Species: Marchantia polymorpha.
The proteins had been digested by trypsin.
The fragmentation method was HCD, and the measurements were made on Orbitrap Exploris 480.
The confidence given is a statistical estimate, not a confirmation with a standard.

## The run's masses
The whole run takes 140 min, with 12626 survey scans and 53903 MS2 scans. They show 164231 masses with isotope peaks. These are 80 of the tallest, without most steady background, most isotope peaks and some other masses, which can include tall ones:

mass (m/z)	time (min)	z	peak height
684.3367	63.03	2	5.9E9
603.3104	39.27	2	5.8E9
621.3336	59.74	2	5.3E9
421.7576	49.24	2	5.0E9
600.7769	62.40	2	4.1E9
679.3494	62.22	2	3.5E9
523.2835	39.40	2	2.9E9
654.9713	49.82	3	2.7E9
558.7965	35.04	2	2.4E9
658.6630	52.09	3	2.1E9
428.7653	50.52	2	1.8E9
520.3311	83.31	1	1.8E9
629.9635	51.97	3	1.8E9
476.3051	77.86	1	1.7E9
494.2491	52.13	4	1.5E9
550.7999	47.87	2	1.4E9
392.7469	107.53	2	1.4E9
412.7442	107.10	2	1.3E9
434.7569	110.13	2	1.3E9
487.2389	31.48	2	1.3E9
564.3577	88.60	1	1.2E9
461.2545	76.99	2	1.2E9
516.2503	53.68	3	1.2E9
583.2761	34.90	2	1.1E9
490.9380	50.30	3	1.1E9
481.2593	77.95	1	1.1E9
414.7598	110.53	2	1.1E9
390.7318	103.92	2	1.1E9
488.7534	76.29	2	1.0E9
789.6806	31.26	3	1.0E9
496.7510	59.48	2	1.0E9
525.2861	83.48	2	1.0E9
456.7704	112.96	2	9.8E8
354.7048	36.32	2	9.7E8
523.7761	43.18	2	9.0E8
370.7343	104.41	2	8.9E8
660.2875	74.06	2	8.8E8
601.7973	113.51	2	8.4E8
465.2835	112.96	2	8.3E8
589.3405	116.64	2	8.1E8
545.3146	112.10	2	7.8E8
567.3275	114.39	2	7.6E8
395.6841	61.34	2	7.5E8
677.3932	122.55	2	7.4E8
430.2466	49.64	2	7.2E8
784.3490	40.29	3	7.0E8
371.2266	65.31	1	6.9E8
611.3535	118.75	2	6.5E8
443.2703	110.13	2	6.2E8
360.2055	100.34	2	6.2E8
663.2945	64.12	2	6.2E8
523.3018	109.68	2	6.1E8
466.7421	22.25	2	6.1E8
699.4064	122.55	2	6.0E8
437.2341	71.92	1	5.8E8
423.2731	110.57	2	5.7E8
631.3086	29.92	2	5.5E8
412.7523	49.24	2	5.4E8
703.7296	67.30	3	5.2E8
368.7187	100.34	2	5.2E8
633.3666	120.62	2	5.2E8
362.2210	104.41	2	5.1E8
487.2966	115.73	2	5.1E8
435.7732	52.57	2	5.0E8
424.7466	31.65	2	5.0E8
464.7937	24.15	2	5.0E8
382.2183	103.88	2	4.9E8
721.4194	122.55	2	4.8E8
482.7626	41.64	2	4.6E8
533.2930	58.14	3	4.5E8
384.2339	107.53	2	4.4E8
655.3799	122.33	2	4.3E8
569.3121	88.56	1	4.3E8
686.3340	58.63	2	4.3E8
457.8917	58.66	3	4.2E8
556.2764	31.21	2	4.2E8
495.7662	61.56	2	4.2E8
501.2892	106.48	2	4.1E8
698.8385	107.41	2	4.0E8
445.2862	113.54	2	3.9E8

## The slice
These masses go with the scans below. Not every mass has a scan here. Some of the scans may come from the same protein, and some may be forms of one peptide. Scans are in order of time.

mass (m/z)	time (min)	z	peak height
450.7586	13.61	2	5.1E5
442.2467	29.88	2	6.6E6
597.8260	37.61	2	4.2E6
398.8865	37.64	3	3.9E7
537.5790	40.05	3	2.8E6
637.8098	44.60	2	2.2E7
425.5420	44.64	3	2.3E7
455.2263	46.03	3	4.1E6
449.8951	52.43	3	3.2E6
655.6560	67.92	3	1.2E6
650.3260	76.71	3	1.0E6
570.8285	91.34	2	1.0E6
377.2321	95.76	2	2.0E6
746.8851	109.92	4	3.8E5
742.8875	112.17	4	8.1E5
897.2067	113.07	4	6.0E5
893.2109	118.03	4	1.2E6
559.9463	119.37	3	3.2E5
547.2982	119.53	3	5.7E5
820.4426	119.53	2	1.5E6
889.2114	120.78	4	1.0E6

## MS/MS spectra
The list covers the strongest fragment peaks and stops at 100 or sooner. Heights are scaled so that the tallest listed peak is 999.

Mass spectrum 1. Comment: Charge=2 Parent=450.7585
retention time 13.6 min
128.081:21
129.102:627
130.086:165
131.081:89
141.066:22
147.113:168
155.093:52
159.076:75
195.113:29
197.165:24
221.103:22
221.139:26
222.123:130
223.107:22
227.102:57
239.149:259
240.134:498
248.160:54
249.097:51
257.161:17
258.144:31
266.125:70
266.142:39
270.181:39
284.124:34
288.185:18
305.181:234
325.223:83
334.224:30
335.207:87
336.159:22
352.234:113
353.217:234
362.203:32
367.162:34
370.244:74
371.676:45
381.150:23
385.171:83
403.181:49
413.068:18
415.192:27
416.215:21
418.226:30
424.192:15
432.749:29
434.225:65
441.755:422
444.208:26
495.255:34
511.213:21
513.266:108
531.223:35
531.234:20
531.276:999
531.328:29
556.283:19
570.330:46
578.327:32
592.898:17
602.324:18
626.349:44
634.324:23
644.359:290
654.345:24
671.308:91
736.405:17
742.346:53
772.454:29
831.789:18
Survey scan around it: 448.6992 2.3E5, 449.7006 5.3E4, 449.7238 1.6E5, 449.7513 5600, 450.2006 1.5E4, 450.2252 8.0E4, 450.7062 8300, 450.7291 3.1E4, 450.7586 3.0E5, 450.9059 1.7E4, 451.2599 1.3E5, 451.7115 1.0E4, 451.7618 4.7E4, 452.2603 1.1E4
What it could be:
1) QKIPEGTK, high
Protein: Plasma membrane ATPase (Mp_4g02970, A0AAF6B5Q0)
Explained peaks: 129.102 is y1-H2O; 130.086 is y1-NH3; 131.081 is int. GT-CO; 141.066 is int. GT-H2O; 147.113 is y1; 159.076 is int. GT; 227.102 is int. PE; 239.149 is b2-H2O; 240.134 is b2-NH3; 248.160 is y2; 257.161 is b2; 266.142 is y5 2+; 284.124 is int. PEG; 305.181 is y3; 352.234 is b3-H2O; 353.217 is b3-NH3; 370.244 is b3; 385.171 is int. PEGT; 416.215 is y4-H2O; 434.225 is y4; 441.755 is precursor-H2O 2+; 513.266 is y5-H2O; 531.276 is y5; 578.327 is b5-H2O; 626.349 is y6-H2O; 644.359 is y6; 736.405 is b7-H2O; 772.454 is y7

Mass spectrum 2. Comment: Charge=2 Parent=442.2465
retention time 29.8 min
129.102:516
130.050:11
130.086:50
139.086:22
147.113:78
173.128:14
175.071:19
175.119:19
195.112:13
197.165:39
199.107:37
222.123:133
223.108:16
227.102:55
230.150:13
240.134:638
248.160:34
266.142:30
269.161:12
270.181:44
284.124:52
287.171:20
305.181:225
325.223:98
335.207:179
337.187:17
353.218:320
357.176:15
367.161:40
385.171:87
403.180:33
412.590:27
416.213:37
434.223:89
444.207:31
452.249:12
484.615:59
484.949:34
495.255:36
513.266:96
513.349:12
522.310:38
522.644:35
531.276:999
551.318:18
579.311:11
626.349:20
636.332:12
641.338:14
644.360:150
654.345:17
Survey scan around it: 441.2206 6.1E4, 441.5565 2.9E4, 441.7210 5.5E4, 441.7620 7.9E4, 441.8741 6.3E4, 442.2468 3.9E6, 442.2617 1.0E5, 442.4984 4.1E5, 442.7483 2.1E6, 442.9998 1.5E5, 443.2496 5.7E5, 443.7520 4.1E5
Against scan 1, this peptide measures about 17.02 Da lighter. Shared peaks include scan 1's y1, y2, y3, y4, y5, y5 2+ and y6. Shifted by that mass: that scan's b2 to 240.134, b3 to 353.218.
What it could be:
1) [-17.0265]-QKIPEGTK, high
Protein: Plasma membrane ATPase (Mp_4g02970, A0AAF6B5Q0)
Explained peaks: 129.102 is y1-H2O; 130.086 is y1-NH3; 147.113 is y1; 199.107 is int. PE-CO; 222.123 is b2-H2O; 223.108 is b2-NH3; 227.102 is int. PE; 230.150 is y2-H2O; 240.134 is b2; 248.160 is y2; 266.142 is y5 2+; 284.124 is int. PEG; 287.171 is y3-H2O; 305.181 is y3; 325.223 is a3; 335.207 is b3-H2O; 353.218 is b3; 385.171 is int. PEGT; 416.213 is y4-H2O; 434.223 is y4; 513.266 is y5-H2O; 531.276 is y5; 551.318 is a5; 579.311 is b5; 626.349 is y6-H2O; 636.332 is b6; 644.360 is y6

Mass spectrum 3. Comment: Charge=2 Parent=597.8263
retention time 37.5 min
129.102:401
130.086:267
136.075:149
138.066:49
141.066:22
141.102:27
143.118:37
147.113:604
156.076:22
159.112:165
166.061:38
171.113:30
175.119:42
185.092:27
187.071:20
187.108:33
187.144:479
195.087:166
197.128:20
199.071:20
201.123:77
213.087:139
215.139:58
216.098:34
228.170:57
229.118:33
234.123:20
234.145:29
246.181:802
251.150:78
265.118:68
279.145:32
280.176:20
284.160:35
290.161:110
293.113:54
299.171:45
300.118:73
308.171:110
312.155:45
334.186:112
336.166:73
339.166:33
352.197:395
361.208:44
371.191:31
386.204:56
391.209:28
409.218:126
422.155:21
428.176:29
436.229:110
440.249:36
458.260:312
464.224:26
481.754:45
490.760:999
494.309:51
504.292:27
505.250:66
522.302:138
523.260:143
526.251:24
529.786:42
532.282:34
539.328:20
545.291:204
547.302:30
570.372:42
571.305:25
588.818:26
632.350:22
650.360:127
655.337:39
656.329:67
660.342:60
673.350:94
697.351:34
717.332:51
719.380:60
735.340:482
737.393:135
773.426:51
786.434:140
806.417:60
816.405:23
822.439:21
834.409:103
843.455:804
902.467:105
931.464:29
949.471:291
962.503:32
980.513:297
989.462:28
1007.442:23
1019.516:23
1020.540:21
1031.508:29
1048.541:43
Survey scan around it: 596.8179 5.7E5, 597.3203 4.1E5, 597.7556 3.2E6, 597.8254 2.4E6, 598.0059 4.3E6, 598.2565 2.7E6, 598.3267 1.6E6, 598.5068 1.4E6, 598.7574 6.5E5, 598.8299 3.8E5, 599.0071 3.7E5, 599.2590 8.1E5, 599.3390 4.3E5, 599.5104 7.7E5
What it could be:
1) TLHGLQSPDVK, high
Protein: Plasma membrane ATPase (Mp_4g02970, A0AAF6B5Q0)
Explained peaks: 129.102 is y1-H2O; 130.086 is y1-NH3; 143.118 is int. GL-CO; 147.113 is y1; 171.113 is int. GL; 185.092 is int. SP; 187.144 is a2; 195.087 is int. HG; 197.128 is b2-H2O; 213.087 is int. PD; 215.139 is b2; 216.098 is int. QS; 228.170 is y2-H2O; 246.181 is y2; 251.150 is int. LH; 299.171 is int. GLQ; 300.118 is int. SPD; 308.171 is int. LHG; 312.155 is int. PDV; 334.186 is b3-H2O; 352.197 is b3; 361.208 is y3; 386.204 is int. GLQS; 391.209 is b4-H2O; 409.218 is b4; 428.176 is int. QSPD; 436.229 is int. HGLQ; 440.249 is y4-H2O; 458.260 is y4; 481.754 is y9-H2O 2+; 490.760 is y9 2+; 494.309 is a5; 504.292 is b5-H2O; 522.302 is b5; 545.291 is y5; 547.302 is y10 2+; 588.818 is precursor-H2O 2+; 632.350 is b6-H2O; 650.360 is b6; 655.337 is y6-H2O; 656.329 is y6-NH3; 673.350 is y6; 719.380 is b7-H2O; 737.393 is b7; 786.434 is y7; 843.455 is y8; 931.464 is b9-H2O; 949.471 is b9; 962.503 is y9-H2O; 980.513 is y9; 1020.540 is a10; 1031.508 is b10-NH3; 1048.541 is b10
Further peaks fit a co-eluting peptide: YEELQQTAGR [z=2] - 175.119 is y1; 293.113 is b2; 422.155 is b3; 532.282 is y5; 660.342 is y6; 773.426 is y7; 902.467 is y8

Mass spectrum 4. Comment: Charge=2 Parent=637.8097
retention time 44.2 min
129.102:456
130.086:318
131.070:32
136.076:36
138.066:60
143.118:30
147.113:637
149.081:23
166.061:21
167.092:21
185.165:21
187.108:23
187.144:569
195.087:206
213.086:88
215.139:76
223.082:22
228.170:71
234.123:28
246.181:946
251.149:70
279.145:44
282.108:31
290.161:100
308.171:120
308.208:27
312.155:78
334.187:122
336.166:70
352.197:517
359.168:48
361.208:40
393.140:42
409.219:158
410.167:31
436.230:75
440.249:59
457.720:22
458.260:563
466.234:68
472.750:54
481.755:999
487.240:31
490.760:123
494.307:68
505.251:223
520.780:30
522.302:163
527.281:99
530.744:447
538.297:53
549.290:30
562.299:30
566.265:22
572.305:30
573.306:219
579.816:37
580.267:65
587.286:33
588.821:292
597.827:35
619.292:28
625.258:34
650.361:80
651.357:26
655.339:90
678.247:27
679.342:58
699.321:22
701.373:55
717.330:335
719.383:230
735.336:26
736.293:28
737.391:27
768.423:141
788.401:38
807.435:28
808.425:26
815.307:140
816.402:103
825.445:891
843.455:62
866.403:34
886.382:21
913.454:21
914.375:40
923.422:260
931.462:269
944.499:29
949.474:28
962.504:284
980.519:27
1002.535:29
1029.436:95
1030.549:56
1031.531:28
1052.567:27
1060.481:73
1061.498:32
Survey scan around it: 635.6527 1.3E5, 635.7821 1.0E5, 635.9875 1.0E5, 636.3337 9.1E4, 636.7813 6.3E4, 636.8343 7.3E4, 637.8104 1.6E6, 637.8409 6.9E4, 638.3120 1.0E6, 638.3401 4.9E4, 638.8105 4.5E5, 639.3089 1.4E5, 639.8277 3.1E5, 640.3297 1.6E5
Against scan 3, this peptide measures about 79.97 Da heavier. The peaks in common include that scan's b3, b4, b5, b6, y1, y2, y3 and y4. Shifted by that mass: scan 3's b9 to 1029.436, y5 to 625.258, y7 to 866.403, y8 to 923.422, y9 to 1060.481.
What it could be:
1) TLHGLQS[+79.9663]PDVK, high
Protein: Plasma membrane ATPase (Mp_4g02970, A0AAF6B5Q0)
Explained peaks: 129.102 is y1-H2O; 130.086 is y1-NH3; 147.113 is y1; 167.092 is int. HG-CO; 187.144 is a2; 195.087 is int. HG; 213.086 is int. PD; 215.139 is b2; 228.170 is y2-H2O; 246.181 is y2; 251.149 is int. LH; 308.171 is int. LHG; 312.155 is int. PDV; 334.187 is b3-H2O; 352.197 is b3; 361.208 is y3; 409.219 is b4; 436.230 is int. HGLQ; 440.249 is y4-H2O; 458.260 is y4; 466.234 is b9-H3PO4 2+; 481.755 is y9-H3PO4 2+; 494.307 is a5; 522.302 is b5; 527.281 is y5-H3PO4; 530.744 is y9 2+; 538.297 is y10-H3PO4 2+; 587.286 is y10 2+; 588.821 is precursor-H3PO4 2+; 625.258 is y5; 650.361 is b6; 655.339 is y6-H3PO4; 719.383 is b7-H3PO4; 736.293 is y6-NH3; 768.423 is y7-H3PO4; 825.445 is y8-H3PO4; 866.403 is y7; 923.422 is y8; 931.462 is b9-H3PO4; 962.504 is y9-H3PO4; 1029.436 is b9; 1060.481 is y9

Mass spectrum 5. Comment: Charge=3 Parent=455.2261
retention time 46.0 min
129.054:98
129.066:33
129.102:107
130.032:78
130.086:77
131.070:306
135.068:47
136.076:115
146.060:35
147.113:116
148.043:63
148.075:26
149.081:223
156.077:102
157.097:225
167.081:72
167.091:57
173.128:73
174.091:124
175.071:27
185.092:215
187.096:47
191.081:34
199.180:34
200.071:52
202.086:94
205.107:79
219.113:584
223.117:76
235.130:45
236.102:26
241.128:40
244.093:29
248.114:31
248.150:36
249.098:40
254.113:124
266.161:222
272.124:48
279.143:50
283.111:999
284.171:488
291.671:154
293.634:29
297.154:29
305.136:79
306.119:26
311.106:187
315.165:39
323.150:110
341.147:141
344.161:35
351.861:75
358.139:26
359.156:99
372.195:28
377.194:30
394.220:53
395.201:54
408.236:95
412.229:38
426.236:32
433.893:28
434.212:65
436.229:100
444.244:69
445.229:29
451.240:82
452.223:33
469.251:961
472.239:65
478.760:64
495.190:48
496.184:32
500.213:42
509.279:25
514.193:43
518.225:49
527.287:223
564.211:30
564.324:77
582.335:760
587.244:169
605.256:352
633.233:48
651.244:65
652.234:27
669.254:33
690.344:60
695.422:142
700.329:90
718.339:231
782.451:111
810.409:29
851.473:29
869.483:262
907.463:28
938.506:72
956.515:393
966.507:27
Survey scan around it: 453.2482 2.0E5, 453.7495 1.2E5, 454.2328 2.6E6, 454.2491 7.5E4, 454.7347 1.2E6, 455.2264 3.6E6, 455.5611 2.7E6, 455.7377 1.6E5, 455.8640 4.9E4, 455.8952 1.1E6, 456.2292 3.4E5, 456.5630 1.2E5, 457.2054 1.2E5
What it could be:
1) M[+15.9949]YPSSSLLGQHK, high
Protein: Plasma membrane ATPase (Mp_4g02970, A0AAF6B5Q0)
Explained peaks: 129.102 is y1-H2O; 130.086 is y1-NH3; 136.076 is imm(Y); 147.113 is y1; 157.097 is int. PS-CO; 167.081 is int. PS-H2O; 175.071 is int. SS; 185.092 is int. PS; 235.130 is y4 2+; 254.113 is int. PSS-H2O; 266.161 is y2-H2O; 272.124 is int. PSS; 283.111 is a2; 284.171 is y2; 291.671 is y5 2+; 311.106 is b2; 344.161 is b3-CH4SO; 351.861 is y10 3+; 359.156 is int. PSSS; 394.220 is y3-H2O; 395.201 is y3-NH3; 412.229 is y3; 426.236 is y8-H2O 2+; 433.893 is precursor-CH4SO 3+; 436.229 is int. LGQH; 451.240 is y4-H2O; 452.223 is y4-NH3; 469.251 is y4; 472.239 is int. PSSSL; 478.760 is y9 2+; 495.190 is b4; 518.225 is b5-CH4SO; 527.287 is y10 2+; 564.211 is b5-H2O; 582.335 is y5; 605.256 is b6-CH4SO; 651.244 is b6-H2O; 669.254 is b6; 695.422 is y6; 718.339 is b7-CH4SO; 782.451 is y7; 851.473 is y8-H2O; 869.483 is y8; 938.506 is y9-H2O; 956.515 is y9

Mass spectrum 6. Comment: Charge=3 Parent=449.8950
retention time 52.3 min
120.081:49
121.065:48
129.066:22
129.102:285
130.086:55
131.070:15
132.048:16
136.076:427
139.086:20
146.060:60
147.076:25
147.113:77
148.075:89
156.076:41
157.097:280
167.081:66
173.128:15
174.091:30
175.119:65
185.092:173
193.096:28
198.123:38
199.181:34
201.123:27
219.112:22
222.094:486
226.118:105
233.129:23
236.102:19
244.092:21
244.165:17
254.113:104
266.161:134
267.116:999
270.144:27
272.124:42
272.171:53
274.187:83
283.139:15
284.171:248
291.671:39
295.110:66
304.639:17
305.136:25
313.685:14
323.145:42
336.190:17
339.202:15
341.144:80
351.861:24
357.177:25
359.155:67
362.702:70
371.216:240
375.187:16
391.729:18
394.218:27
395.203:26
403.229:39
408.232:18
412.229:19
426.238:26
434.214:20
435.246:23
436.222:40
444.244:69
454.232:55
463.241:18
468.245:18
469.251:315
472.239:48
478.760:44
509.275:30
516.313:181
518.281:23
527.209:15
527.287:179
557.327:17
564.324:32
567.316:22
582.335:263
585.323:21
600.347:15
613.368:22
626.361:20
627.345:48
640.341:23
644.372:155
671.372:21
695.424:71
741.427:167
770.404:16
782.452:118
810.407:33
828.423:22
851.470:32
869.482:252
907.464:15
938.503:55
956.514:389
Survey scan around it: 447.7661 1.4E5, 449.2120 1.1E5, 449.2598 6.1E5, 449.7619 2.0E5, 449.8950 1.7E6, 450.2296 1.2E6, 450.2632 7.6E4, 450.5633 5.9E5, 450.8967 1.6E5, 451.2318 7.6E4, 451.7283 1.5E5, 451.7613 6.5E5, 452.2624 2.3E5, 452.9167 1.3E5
Compared with scan 5, the neutral mass is about 15.99 Da lighter. Recurring here: that scan's y5 2+, y6, y7, y8, y9, y9 2+, y10 2+ and y10 3+. Shifted by that mass: that scan's b2 to 295.110.
What it could be:
1) MYPSSSLLGQHK, high
Protein: Plasma membrane ATPase (Mp_4g02970, A0AAF6B5Q0)
Explained peaks: 129.102 is y1-H2O; 130.086 is y1-NH3; 136.076 is imm(Y); 147.113 is y1; 157.097 is int. PS-CO; 167.081 is int. PS-H2O; 173.128 is int. SL-CO; 185.092 is int. PS; 201.123 is int. SL; 254.113 is int. PSS-H2O; 266.161 is y2-H2O; 267.116 is a2; 272.124 is int. PSS; 284.171 is y2; 291.671 is y5 2+; 295.110 is b2; 323.145 is int. GQH; 351.861 is y10 3+; 359.155 is int. PSSS; 375.187 is int. SSSL; 391.729 is y7 2+; 394.218 is y3-H2O; 395.203 is y3-NH3; 412.229 is y3; 426.238 is y8-H2O 2+; 435.246 is y8 2+; 469.251 is y4; 472.239 is int. PSSSL; 478.760 is y9 2+; 518.281 is y10-H2O 2+; 527.287 is y10 2+; 582.335 is y5; 585.323 is int. PSSSLL; 695.424 is y6; 782.452 is y7; 851.470 is y8-H2O; 869.482 is y8; 938.503 is y9-H2O; 956.514 is y9

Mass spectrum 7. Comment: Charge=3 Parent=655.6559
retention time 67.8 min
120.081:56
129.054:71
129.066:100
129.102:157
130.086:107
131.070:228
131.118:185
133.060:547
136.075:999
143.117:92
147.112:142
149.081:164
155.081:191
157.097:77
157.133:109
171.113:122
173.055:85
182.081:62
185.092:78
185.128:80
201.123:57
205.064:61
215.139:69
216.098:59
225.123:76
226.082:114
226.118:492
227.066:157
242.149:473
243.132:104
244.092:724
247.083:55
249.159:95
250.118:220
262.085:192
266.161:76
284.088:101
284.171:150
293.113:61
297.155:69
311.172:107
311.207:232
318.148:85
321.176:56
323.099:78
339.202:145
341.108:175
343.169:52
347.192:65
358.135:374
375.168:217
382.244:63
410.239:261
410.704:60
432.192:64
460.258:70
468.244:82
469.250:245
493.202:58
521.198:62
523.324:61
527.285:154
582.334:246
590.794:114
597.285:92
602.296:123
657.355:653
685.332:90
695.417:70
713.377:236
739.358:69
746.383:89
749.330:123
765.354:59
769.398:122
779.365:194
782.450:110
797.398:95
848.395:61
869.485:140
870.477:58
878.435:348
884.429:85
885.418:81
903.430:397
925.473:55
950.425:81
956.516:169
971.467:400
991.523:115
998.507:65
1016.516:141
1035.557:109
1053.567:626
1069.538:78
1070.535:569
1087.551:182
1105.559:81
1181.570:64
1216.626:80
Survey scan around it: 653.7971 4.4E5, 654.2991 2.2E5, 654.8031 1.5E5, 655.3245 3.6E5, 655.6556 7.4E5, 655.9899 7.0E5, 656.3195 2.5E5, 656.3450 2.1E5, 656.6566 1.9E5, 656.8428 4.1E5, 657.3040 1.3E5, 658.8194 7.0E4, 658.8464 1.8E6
Against scan 5, the neutral mass is about 601.29 Da heavier. The peaks in common include that scan's y2, y4, y5, y6, y7, y8, y9 and y10 2+.
What it could be:
1) LGM[+15.9949]GINM[+15.9949]YPSSSLLGQHK, high
Protein: Plasma membrane ATPase (Mp_4g02970, A0AAF6B5Q0)
Explained peaks: 129.102 is y1-H2O; 130.086 is y1-NH3; 136.075 is imm(Y); 143.117 is a2; 147.112 is y1; 171.113 is b2; 262.085 is int. GM[+15.9949]G; 266.161 is y2-H2O; 284.171 is y2; 311.172 is b4-CH4SO; 318.148 is b3; 375.168 is b4; 432.192 is int. M[+15.9949]GIN; 469.250 is y4; 527.285 is y10 2+; 582.334 is y5; 602.296 is b6; 685.332 is b7-CH4SO; 695.417 is y6; 739.358 is y13 2+; 749.330 is b7; 782.450 is y7; 848.395 is b8-CH4SO; 869.485 is y8; 956.516 is y9; 1035.557 is y10-H2O; 1053.567 is y10; 1216.626 is y11

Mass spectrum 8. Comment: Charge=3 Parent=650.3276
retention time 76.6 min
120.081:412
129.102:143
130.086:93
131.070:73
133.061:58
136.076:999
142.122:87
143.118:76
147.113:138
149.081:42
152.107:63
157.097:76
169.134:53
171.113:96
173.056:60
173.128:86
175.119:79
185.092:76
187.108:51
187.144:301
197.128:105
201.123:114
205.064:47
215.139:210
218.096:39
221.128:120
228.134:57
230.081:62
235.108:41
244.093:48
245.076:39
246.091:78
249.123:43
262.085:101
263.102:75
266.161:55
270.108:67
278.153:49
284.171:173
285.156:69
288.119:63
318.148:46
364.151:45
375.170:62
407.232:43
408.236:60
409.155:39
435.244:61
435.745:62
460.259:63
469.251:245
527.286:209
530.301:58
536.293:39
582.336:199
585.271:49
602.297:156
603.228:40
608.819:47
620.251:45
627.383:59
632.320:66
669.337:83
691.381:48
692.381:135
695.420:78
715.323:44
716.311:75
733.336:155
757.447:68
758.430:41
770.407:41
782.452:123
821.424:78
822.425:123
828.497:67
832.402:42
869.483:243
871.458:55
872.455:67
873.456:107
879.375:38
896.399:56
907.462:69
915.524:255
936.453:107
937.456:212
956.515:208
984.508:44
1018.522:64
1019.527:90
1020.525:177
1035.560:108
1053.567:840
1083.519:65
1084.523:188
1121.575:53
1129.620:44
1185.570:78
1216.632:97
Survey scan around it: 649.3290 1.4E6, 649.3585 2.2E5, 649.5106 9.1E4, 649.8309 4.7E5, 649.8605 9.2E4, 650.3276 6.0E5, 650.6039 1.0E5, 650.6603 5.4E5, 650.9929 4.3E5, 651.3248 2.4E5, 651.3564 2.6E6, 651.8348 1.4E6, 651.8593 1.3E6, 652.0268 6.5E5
Against scan 7, the neutral mass is about 15.98 Da lighter. Recurring here: scan 7's y5, y6, y7, y8, y9, y10, y10 2+ and y11. Moved by the same mass: scan 7's b7 to 733.336.
What it could be:
1) LGM[+15.9949]GINMYPSSSLLGQHK, fairly high
Protein: Plasma membrane ATPase (Mp_4g02970, A0AAF6B5Q0)
Explained peaks: 129.102 is y1-H2O; 130.086 is y1-NH3; 136.076 is imm(Y); 143.118 is a2; 147.113 is y1; 157.097 is int. PS-CO; 171.113 is b2; 173.128 is int. SL-CO; 185.092 is int. PS; 201.123 is int. SL; 205.064 is int. GM[+15.9949]; 218.096 is int. NM-CO; 228.134 is int. IN; 246.091 is int. NM; 262.085 is int. GM[+15.9949]G; 266.161 is y2-H2O; 284.171 is y2; 285.156 is int. GIN; 318.148 is b3; 375.170 is b4; 409.155 is int. NMY; 435.244 is y8 2+; 435.745 is y8 2+ isotope; 469.251 is y4; 527.286 is y10 2+; 582.336 is y5; 585.271 is b6-NH3; 602.297 is b6; 608.819 is y11 2+; 669.337 is b7-CH4SO; 695.420 is y6; 715.323 is b7-H2O; 716.311 is b7-NH3; 733.336 is b7; 782.452 is y7; 832.402 is b8-CH4SO; 869.483 is y8; 879.375 is b8-NH3; 896.399 is b8; 956.515 is y9; 1035.560 is y10-H2O; 1053.567 is y10; 1216.632 is y11

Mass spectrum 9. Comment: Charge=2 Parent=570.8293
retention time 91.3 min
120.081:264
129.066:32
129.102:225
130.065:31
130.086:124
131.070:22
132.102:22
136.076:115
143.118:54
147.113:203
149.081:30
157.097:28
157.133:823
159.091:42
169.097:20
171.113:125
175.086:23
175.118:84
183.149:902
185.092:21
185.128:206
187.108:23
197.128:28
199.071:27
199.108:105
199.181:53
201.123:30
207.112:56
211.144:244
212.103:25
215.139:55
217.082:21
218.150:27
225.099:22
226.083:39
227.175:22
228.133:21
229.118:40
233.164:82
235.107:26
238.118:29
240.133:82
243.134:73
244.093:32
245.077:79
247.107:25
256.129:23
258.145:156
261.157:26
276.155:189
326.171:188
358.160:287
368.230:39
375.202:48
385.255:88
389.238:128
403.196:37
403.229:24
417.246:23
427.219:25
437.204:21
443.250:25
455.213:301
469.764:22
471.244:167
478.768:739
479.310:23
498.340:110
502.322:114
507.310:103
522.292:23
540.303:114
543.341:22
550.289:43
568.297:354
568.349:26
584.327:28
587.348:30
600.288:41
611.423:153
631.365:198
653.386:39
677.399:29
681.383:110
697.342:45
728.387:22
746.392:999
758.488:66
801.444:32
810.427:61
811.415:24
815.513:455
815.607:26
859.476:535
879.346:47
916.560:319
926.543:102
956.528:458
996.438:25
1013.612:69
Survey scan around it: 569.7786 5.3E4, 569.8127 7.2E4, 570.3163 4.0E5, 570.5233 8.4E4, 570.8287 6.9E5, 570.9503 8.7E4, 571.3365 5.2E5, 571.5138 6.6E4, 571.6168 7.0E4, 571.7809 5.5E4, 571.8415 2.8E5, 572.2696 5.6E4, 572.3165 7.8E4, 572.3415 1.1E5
What it could be:
1) ALPIDELIEK, high
Protein: Plasma membrane ATPase (Mp_4g02970, A0AAF6B5Q0)
Explained peaks: 129.102 is y1-H2O; 130.086 is y1-NH3; 147.113 is y1; 157.133 is a2; 183.149 is int. LP-CO; 185.128 is b2; 199.181 is int. LI-CO; 201.123 is int. ID-CO; 211.144 is int. LP; 215.139 is int. EL-CO; 217.082 is int. DE-CO; 227.175 is int. LI; 229.118 is int. ID; 243.134 is int. EL; 245.077 is int. DE; 258.145 is y2-H2O; 276.155 is y2; 326.171 is int. PID; 358.160 is int. IDE; 389.238 is y3; 455.213 is int. PIDE; 469.764 is y8-H2O 2+; 471.244 is int. IDEL; 478.768 is y8 2+; 502.322 is y4; 568.297 is int. PIDEL; 631.365 is y5; 681.383 is int. PIDELI; 728.387 is y6-H2O; 746.392 is y6; 859.476 is y7; 956.528 is y8

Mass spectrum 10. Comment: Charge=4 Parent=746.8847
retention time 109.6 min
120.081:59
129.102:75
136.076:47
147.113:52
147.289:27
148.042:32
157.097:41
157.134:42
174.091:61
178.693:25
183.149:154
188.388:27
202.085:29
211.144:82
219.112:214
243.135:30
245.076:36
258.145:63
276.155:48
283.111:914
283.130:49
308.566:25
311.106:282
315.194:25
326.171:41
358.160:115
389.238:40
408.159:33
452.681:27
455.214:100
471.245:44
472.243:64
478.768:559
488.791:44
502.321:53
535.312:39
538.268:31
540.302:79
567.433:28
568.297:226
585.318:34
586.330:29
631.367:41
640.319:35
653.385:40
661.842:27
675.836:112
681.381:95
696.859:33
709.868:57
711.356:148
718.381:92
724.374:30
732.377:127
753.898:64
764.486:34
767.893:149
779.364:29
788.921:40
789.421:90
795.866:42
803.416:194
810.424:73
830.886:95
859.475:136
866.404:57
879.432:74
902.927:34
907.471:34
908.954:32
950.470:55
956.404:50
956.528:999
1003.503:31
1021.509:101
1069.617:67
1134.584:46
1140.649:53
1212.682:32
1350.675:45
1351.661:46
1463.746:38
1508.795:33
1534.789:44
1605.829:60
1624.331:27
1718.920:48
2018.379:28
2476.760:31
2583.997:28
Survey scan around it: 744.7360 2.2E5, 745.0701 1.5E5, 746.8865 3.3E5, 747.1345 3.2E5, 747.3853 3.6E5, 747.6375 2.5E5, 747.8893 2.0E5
Compared with scan 9, the neutral mass is about 1843.87 Da heavier. The peaks in common include scan 9's y1, y2, y3, y4, y5, y7, y8 and y8 2+.
What it could be:
1) M[+15.9949]YPSSSLLGQHKDEAIAALPIDELIEK, fairly high
Protein: Plasma membrane ATPase (Mp_4g02970, A0AAF6B5Q0)
Explained peaks: 129.102 is y1-H2O; 136.076 is imm(Y); 147.113 is y1; 183.149 is int. LP-CO; 211.144 is int. LP; 243.135 is int. EL; 245.076 is int. DE; 258.145 is y2-H2O; 276.155 is y2; 283.111 is a2; 311.106 is b2; 326.171 is int. PID; 358.160 is int. IDE; 389.238 is y3; 408.159 is b3; 455.214 is int. PIDE; 471.245 is int. IDEL; 472.243 is int. PSSSL; 478.768 is y8 2+; 502.321 is y4; 535.312 is y9 2+; 568.297 is int. PIDEL; 631.367 is y5; 681.381 is int. PIDELI; 830.886 is b15 2+; 859.475 is y7; 956.528 is y8; 1069.617 is y9; 1140.649 is y10

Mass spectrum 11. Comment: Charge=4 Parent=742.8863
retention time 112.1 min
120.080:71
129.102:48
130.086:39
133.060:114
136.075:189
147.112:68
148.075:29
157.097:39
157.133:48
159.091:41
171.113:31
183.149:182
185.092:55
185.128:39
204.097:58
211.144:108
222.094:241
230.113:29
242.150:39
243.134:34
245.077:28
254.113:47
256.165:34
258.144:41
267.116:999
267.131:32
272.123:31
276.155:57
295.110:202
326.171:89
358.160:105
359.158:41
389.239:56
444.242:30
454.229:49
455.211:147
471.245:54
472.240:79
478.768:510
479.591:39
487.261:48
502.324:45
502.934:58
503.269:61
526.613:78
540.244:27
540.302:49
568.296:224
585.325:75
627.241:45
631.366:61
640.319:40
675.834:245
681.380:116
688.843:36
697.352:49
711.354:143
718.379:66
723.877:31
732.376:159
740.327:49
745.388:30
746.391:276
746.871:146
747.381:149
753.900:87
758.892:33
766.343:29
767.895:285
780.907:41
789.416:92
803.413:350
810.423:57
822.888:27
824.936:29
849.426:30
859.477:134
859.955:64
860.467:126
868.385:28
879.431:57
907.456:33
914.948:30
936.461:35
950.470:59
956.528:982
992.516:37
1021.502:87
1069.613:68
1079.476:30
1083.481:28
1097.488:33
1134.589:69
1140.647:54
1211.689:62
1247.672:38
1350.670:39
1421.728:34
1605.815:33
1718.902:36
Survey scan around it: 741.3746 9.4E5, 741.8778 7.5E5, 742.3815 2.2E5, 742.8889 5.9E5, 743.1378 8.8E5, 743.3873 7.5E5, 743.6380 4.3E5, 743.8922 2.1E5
Relative to scan 10, this peptide measures about 15.99 Da lighter. Shared peaks include that scan's y3, y4, y5, y7, y8, y8 2+, y9 and y10. Moved by the same mass, divided by the ion's charge: scan 10's b2 to 295.110, b15 2+ to 822.888.
What it could be:
1) MYPSSSLLGQHKDEAIAALPIDELIEK, high
Protein: Plasma membrane ATPase (Mp_4g02970, A0AAF6B5Q0)
Explained peaks: 129.102 is y1-H2O; 130.086 is y1-NH3; 136.075 is imm(Y); 147.112 is y1; 157.097 is int. PS-CO; 157.133 is int. AI-CO; 171.113 is int. LG; 183.149 is int. LP-CO; 185.092 is int. PS; 185.128 is int. AI; 211.144 is int. LP; 243.134 is int. EL; 245.077 is int. DE; 254.113 is int. PSS-H2O; 256.165 is int. AIA; 258.144 is y2-H2O; 267.116 is a2; 272.123 is int. PSS; 276.155 is y2; 295.110 is b2; 326.171 is int. PID; 358.160 is int. IDE; 359.158 is int. PSSS; 389.239 is y3; 455.211 is int. PIDE; 471.245 is int. IDEL; 472.240 is int. PSSSL; 478.768 is y8 2+; 502.324 is y4; 568.296 is int. PIDEL; 585.325 is int. PSSSLL; 631.366 is y5; 681.380 is int. PIDELI; 746.391 is y6; 766.343 is b7; 822.888 is b15 2+; 859.477 is y7; 879.431 is b8; 914.948 is b17 2+; 950.470 is b18 2+; 956.528 is y8; 1069.613 is y9; 1140.647 is y10; 1211.689 is y11

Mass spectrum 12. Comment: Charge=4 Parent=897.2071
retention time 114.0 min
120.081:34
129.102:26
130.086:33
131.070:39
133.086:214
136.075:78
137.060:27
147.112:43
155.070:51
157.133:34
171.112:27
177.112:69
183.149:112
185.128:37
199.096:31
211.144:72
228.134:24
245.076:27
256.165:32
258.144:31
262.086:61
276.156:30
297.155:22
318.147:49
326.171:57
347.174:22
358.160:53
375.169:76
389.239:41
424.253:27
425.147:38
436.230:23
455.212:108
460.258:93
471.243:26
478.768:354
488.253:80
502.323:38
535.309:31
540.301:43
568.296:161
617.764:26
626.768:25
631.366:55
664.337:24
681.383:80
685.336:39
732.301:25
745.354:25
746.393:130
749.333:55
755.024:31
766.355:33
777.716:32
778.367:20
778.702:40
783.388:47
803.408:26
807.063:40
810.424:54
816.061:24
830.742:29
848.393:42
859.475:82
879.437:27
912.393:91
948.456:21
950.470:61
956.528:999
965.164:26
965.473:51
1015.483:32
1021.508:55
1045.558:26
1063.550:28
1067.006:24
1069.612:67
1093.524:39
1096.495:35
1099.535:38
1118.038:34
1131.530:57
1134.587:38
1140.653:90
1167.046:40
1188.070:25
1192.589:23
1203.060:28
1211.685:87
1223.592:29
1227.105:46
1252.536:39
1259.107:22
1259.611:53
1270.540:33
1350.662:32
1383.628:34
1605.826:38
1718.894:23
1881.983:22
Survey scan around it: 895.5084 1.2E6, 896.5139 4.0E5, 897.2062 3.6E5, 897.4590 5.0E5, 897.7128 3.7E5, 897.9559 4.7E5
Relative to scan 10, this peptide measures about 601.29 Da heavier. Recurring here: scan 10's y4, y5, y7, y8, y8 2+, y9, y9 2+ and y10. Moved by the same mass, divided by the ion's charge: scan 10's b2 to 912.393 (b8 here), b15 2+ to 1131.530 (b21 2+ here).
What it could be:
1) LGM[+15.9949]GINM[+15.9949]YPSSSLLGQHKDEAIAALPIDELIEK, high
Protein: Plasma membrane ATPase (Mp_4g02970, A0AAF6B5Q0)
Explained peaks: 129.102 is y1-H2O; 130.086 is y1-NH3; 136.075 is imm(Y); 147.112 is y1; 157.133 is int. AI-CO; 171.112 is b2; 183.149 is int. LP-CO; 185.128 is int. AI; 211.144 is int. LP; 228.134 is int. IN; 245.076 is int. DE; 256.165 is int. AIA; 258.144 is y2-H2O; 262.086 is int. NM[+15.9949]; 276.156 is y2; 318.147 is b3; 326.171 is int. PID; 347.174 is a4; 358.160 is int. IDE; 375.169 is b4; 389.239 is y3; 424.253 is b5-CH4SO; 425.147 is int. NM[+15.9949]Y; 436.230 is int. LGQH; 455.212 is int. PIDE; 460.258 is a5; 471.243 is int. IDEL; 478.768 is y8 2+; 488.253 is b5; 502.323 is y4; 535.309 is y9 2+; 568.296 is int. PIDEL; 631.366 is y5; 681.383 is int. PIDELI; 685.336 is b7-CH4SO; 732.301 is b7-NH3; 746.393 is y6; 749.333 is b7; 816.061 is b23 3+; 848.393 is b8-CH4SO; 859.475 is y7; 912.393 is b8; 956.528 is y8; 1045.558 is y19 2+; 1069.612 is y9; 1131.530 is b21 2+; 1140.653 is y10; 1188.070 is b22 2+; 1211.685 is y11; 1223.592 is b23 2+; 1252.536 is b12-H2O; 1259.107 is b24 2+; 1259.611 is b24 2+ isotope; 1270.540 is b12; 1383.628 is b13

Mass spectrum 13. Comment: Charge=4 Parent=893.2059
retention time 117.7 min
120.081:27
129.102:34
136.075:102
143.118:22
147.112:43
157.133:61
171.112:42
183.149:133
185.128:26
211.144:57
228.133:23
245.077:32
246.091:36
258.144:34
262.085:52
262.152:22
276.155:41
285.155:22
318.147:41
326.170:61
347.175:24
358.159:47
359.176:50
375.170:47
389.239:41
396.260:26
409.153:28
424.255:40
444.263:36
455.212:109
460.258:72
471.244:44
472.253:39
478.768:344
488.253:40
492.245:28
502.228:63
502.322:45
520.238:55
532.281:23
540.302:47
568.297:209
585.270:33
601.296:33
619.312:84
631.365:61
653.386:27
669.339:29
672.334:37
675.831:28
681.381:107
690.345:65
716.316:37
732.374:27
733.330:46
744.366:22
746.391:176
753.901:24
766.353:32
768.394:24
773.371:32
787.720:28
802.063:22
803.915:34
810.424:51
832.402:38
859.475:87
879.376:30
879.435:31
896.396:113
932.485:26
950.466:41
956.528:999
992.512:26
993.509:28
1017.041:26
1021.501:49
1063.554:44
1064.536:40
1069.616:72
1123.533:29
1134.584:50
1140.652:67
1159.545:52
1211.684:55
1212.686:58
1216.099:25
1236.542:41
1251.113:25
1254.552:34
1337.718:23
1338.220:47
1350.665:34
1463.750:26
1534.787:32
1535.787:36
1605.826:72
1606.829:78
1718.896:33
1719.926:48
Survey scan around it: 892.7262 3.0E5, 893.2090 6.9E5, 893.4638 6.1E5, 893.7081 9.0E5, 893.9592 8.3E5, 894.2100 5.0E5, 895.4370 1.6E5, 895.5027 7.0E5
Relative to scan 12, the neutral mass is about 16.00 Da lighter. The peaks in common include that scan's y5, y6, y7, y8, y8 2+, y9, y10 and y11. Moved by the same mass, divided by the ion's charge: that scan's b7 to 733.330, b8 to 896.396, b12 to 1254.552, b21 2+ to 1123.533, b24 2+ to 1251.113.
What it could be:
1) LGM[+15.9949]GINMYPSSSLLGQHKDEAIAALPIDELIEK, high
Protein: Plasma membrane ATPase (Mp_4g02970, A0AAF6B5Q0)
Explained peaks: 129.102 is y1-H2O; 136.075 is imm(Y); 143.118 is a2; 147.112 is y1; 157.133 is int. AI-CO; 171.112 is b2; 183.149 is int. LP-CO; 185.128 is int. AI; 211.144 is int. LP; 228.133 is int. IN; 245.077 is int. DE; 246.091 is int. NM; 258.144 is y2-H2O; 262.085 is int. GM[+15.9949]G; 276.155 is y2; 285.155 is int. GIN; 318.147 is b3; 326.170 is int. PID; 347.175 is a4; 358.159 is int. IDE; 359.176 is int. INM; 375.170 is b4; 389.239 is y3; 409.153 is int. NMY; 424.255 is b5-CH4SO; 455.212 is int. PIDE; 460.258 is a5; 471.244 is int. IDEL; 478.768 is y8 2+; 488.253 is b5; 502.322 is y4; 568.297 is int. PIDEL; 585.270 is b6-NH3; 631.365 is y5; 669.339 is b7-CH4SO; 681.381 is int. PIDELI; 716.316 is b7-NH3; 733.330 is b7; 746.391 is y6; 832.402 is b8-CH4SO; 859.475 is y7; 879.376 is b8-NH3; 896.396 is b8; 956.528 is y8; 1017.041 is y18 2+; 1069.616 is y9; 1123.533 is b21 2+; 1140.652 is y10; 1211.684 is y11; 1212.686 is y11 isotope; 1236.542 is b12-H2O; 1251.113 is b24 2+; 1254.552 is b12; 1337.718 is y25 2+; 1338.220 is y25 2+ isotope

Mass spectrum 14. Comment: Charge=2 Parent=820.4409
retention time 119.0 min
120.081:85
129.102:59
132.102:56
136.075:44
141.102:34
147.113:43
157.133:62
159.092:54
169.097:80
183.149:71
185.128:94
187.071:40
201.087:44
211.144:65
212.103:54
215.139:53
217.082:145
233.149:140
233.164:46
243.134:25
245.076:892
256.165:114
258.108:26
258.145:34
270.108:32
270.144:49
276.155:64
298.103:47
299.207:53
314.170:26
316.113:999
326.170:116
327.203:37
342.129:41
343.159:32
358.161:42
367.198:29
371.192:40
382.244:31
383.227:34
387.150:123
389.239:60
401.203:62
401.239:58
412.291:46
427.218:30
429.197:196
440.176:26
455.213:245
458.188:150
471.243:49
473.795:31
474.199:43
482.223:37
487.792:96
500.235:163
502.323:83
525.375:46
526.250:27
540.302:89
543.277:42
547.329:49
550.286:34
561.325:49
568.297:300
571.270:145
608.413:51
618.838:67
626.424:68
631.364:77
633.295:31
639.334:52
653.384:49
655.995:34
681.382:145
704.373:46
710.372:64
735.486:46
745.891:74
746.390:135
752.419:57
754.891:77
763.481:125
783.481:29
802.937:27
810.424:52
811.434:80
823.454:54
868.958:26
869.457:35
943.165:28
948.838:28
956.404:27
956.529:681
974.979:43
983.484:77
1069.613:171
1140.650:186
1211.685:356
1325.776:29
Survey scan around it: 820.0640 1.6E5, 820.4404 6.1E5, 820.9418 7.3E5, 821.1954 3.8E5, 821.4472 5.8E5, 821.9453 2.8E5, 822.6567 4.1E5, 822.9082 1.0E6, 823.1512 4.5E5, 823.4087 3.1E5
Against scan 9, the neutral mass is about 499.22 Da heavier. Shared peaks include scan 9's y1, y2, y3, y4, y5, y6 and y8.
What it could be:
1) DEAIAALPIDELIEK, high
Protein: Plasma membrane ATPase (Mp_4g02970, A0AAF6B5Q0)
Explained peaks: 129.102 is y1-H2O; 147.113 is y1; 157.133 is int. AI-CO; 183.149 is int. LP-CO; 185.128 is int. AI; 201.087 is int. EA; 211.144 is int. LP; 215.139 is int. EL-CO; 217.082 is a2; 243.134 is int. EL; 245.076 is b2; 256.165 is int. AIA; 258.145 is y2-H2O; 276.155 is y2; 298.103 is b3-H2O; 314.170 is int. EAI; 316.113 is b3; 326.170 is int. PID; 327.203 is int. AIAA; 358.161 is int. IDE; 389.239 is y3; 401.203 is a4; 429.197 is b4; 455.213 is int. PIDE; 471.243 is int. IDEL; 482.223 is b5-H2O; 500.235 is b5; 502.323 is y4; 543.277 is a6; 568.297 is int. PIDEL; 571.270 is b6; 631.364 is y5; 681.382 is int. PIDELI; 746.390 is y6; 811.434 is precursor-H2O 2+; 956.529 is y8; 1069.613 is y9; 1140.650 is y10; 1211.685 is y11

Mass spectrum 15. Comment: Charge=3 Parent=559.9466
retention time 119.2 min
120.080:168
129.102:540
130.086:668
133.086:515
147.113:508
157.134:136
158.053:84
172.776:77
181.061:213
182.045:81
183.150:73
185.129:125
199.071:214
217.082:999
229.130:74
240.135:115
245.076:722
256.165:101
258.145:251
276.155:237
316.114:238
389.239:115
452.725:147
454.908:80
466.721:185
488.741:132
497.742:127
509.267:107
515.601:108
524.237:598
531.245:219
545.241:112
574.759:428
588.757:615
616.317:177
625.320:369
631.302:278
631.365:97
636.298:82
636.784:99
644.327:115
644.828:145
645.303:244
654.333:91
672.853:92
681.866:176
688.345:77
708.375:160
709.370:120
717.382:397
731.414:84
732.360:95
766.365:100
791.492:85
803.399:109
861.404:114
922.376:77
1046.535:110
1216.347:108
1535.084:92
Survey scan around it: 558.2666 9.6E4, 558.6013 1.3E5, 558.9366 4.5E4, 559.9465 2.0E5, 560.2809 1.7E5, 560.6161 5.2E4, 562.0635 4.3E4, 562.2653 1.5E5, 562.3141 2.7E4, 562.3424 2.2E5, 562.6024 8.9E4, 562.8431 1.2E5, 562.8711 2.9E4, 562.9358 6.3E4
Against scan 14, the neutral mass is about 37.95 Da heavier. Recurring here: that scan's b2, b3, y1, y2, y3 and y5.
What it could be:
1) DEAIAALPIDELIEK plus a calcium ion in place of two protons (+37.947 Da), site not determined, fairly high
Protein: Plasma membrane ATPase (Mp_4g02970, A0AAF6B5Q0)
Explained peaks: 129.102 is y1-H2O; 130.086 is y1-NH3; 147.113 is y1; 157.134 is int. AI-CO; 185.129 is int. AI; 217.082 is a2; 245.076 is b2; 256.165 is int. AIA; 258.145 is y2-H2O; 276.155 is y2; 316.114 is b3; 389.239 is y3; 454.908 is y12 3+; 488.741 is y8-H2O 2+; 497.742 is y8 2+; 616.317 is y11-H2O 2+; 625.320 is y11 2+; 631.365 is y5; 672.853 is y12-H2O 2+; 681.866 is y12 2+; 708.375 is y13-H2O 2+; 717.382 is y13 2+

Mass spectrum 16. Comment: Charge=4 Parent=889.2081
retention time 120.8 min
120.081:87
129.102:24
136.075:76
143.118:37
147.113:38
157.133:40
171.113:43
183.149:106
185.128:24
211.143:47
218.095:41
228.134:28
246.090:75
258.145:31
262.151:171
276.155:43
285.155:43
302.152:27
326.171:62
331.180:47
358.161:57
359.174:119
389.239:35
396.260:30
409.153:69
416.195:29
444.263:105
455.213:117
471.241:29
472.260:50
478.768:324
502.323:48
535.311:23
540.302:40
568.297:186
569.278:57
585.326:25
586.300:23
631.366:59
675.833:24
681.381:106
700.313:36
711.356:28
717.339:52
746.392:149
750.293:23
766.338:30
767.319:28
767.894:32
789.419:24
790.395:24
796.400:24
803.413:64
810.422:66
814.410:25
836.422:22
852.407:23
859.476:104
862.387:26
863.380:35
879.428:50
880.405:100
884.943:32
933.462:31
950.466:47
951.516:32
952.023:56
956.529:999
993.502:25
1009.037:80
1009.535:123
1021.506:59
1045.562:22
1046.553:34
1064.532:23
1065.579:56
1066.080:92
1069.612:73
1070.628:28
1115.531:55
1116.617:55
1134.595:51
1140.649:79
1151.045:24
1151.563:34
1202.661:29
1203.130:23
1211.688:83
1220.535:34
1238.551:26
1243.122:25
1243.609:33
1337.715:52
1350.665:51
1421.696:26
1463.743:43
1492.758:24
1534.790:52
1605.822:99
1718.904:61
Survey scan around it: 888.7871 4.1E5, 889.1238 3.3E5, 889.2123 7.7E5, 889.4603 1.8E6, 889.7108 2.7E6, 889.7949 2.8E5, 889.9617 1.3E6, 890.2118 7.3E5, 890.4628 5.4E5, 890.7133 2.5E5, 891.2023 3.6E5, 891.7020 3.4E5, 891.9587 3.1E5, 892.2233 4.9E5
Relative to scan 13, this peptide measures about 15.99 Da lighter. The peaks in common include scan 13's y6, y7, y8, y8 2+, y9, y10, y11 and y25 2+. Shifted by that mass: that scan's b3 to 302.152, b4 to 359.174, b5 to 472.260, b7 to 717.339, b8 to 880.405.
What it could be:
1) LGMGINMYPSSSLLGQHKDEAIAALPIDELIEK, high
Protein: Plasma membrane ATPase (Mp_4g02970, A0AAF6B5Q0)
Explained peaks: 129.102 is y1-H2O; 136.075 is imm(Y); 143.118 is a2; 147.113 is y1; 157.133 is int. AI-CO; 171.113 is b2; 183.149 is int. LP-CO; 185.128 is int. AI; 211.143 is int. LP; 218.095 is int. NM-CO; 228.134 is int. IN; 246.090 is int. NM; 258.145 is y2-H2O; 276.155 is y2; 285.155 is int. GIN; 302.152 is b3; 326.171 is int. PID; 331.180 is a4; 358.161 is int. IDE; 359.174 is b4; 389.239 is y3; 409.153 is int. NMY; 416.195 is int. MGIN; 444.263 is a5; 455.213 is int. PIDE; 471.241 is int. IDEL; 472.260 is b5; 478.768 is y8 2+; 502.323 is y4; 535.311 is y9 2+; 568.297 is int. PIDEL; 569.278 is b6-NH3; 585.326 is int. PSSSLL; 586.300 is b6; 631.366 is y5; 681.381 is int. PIDELI; 700.313 is b7-NH3; 717.339 is b7; 746.392 is y6; 852.407 is a8; 859.476 is y7; 862.387 is b8-H2O; 863.380 is b8-NH3; 880.405 is b8; 956.529 is y8; 1045.562 is y19 2+; 1069.612 is y9; 1115.531 is b21 2+; 1140.649 is y10; 1211.688 is y11; 1220.535 is b12-H2O; 1238.551 is b12; 1243.122 is b24 2+; 1337.715 is y25 2+

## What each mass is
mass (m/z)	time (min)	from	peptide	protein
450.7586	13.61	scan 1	QKIPEGTK	Plasma membrane ATPase (A0AAF6B5Q0)
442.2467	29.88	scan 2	[-17.0265]-QKIPEGTK	Plasma membrane ATPase (A0AAF6B5Q0)
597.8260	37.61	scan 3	TLHGLQSPDVK	Plasma membrane ATPase (A0AAF6B5Q0)
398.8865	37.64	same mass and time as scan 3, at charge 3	TLHGLQSPDVK	Plasma membrane ATPase (A0AAF6B5Q0)
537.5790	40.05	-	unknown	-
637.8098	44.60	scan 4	TLHGLQS[+79.9663]PDVK	Plasma membrane ATPase (A0AAF6B5Q0)
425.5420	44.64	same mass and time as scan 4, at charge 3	TLHGLQS[+79.9663]PDVK	Plasma membrane ATPase (A0AAF6B5Q0)
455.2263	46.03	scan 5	M[+15.9949]YPSSSLLGQHK	Plasma membrane ATPase (A0AAF6B5Q0)
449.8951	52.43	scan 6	MYPSSSLLGQHK	Plasma membrane ATPase (A0AAF6B5Q0)
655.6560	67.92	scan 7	LGM[+15.9949]GINM[+15.9949]YPSSSLLGQHK	Plasma membrane ATPase (A0AAF6B5Q0)
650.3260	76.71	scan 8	LGM[+15.9949]GINMYPSSSLLGQHK	Plasma membrane ATPase (A0AAF6B5Q0)
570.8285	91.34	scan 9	ALPIDELIEK	Plasma membrane ATPase (A0AAF6B5Q0)
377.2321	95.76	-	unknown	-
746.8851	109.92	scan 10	M[+15.9949]YPSSSLLGQHKDEAIAALPIDELIEK	Plasma membrane ATPase (A0AAF6B5Q0)
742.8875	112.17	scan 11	MYPSSSLLGQHKDEAIAALPIDELIEK	Plasma membrane ATPase (A0AAF6B5Q0)
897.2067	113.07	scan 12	LGM[+15.9949]GINM[+15.9949]YPSSSLLGQHKDEAIAALPIDELIEK	Plasma membrane ATPase (A0AAF6B5Q0)
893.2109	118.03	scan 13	LGM[+15.9949]GINMYPSSSLLGQHKDEAIAALPIDELIEK	Plasma membrane ATPase (A0AAF6B5Q0)
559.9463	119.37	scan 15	DEAIAALPIDELIEK and a calcium ion in place of two protons (+37.947 Da), position not fixed by the fragments	Plasma membrane ATPase (A0AAF6B5Q0)
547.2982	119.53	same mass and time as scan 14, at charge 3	DEAIAALPIDELIEK	Plasma membrane ATPase (A0AAF6B5Q0)
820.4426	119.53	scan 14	DEAIAALPIDELIEK	Plasma membrane ATPase (A0AAF6B5Q0)
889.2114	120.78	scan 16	LGMGINMYPSSSLLGQHKDEAIAALPIDELIEK	Plasma membrane ATPase (A0AAF6B5Q0)

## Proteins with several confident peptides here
- Scans 1, 2, 3, 4, 5, 6, 7, 8, 9, 10, 11, 12, 13, 14, 15 and 16: 8 peptides of Plasma membrane ATPase (Mp_4g02970, A0AAF6B5Q0). These scans cover residues 469-476, 531-563 and 887-897 of its 954 residues.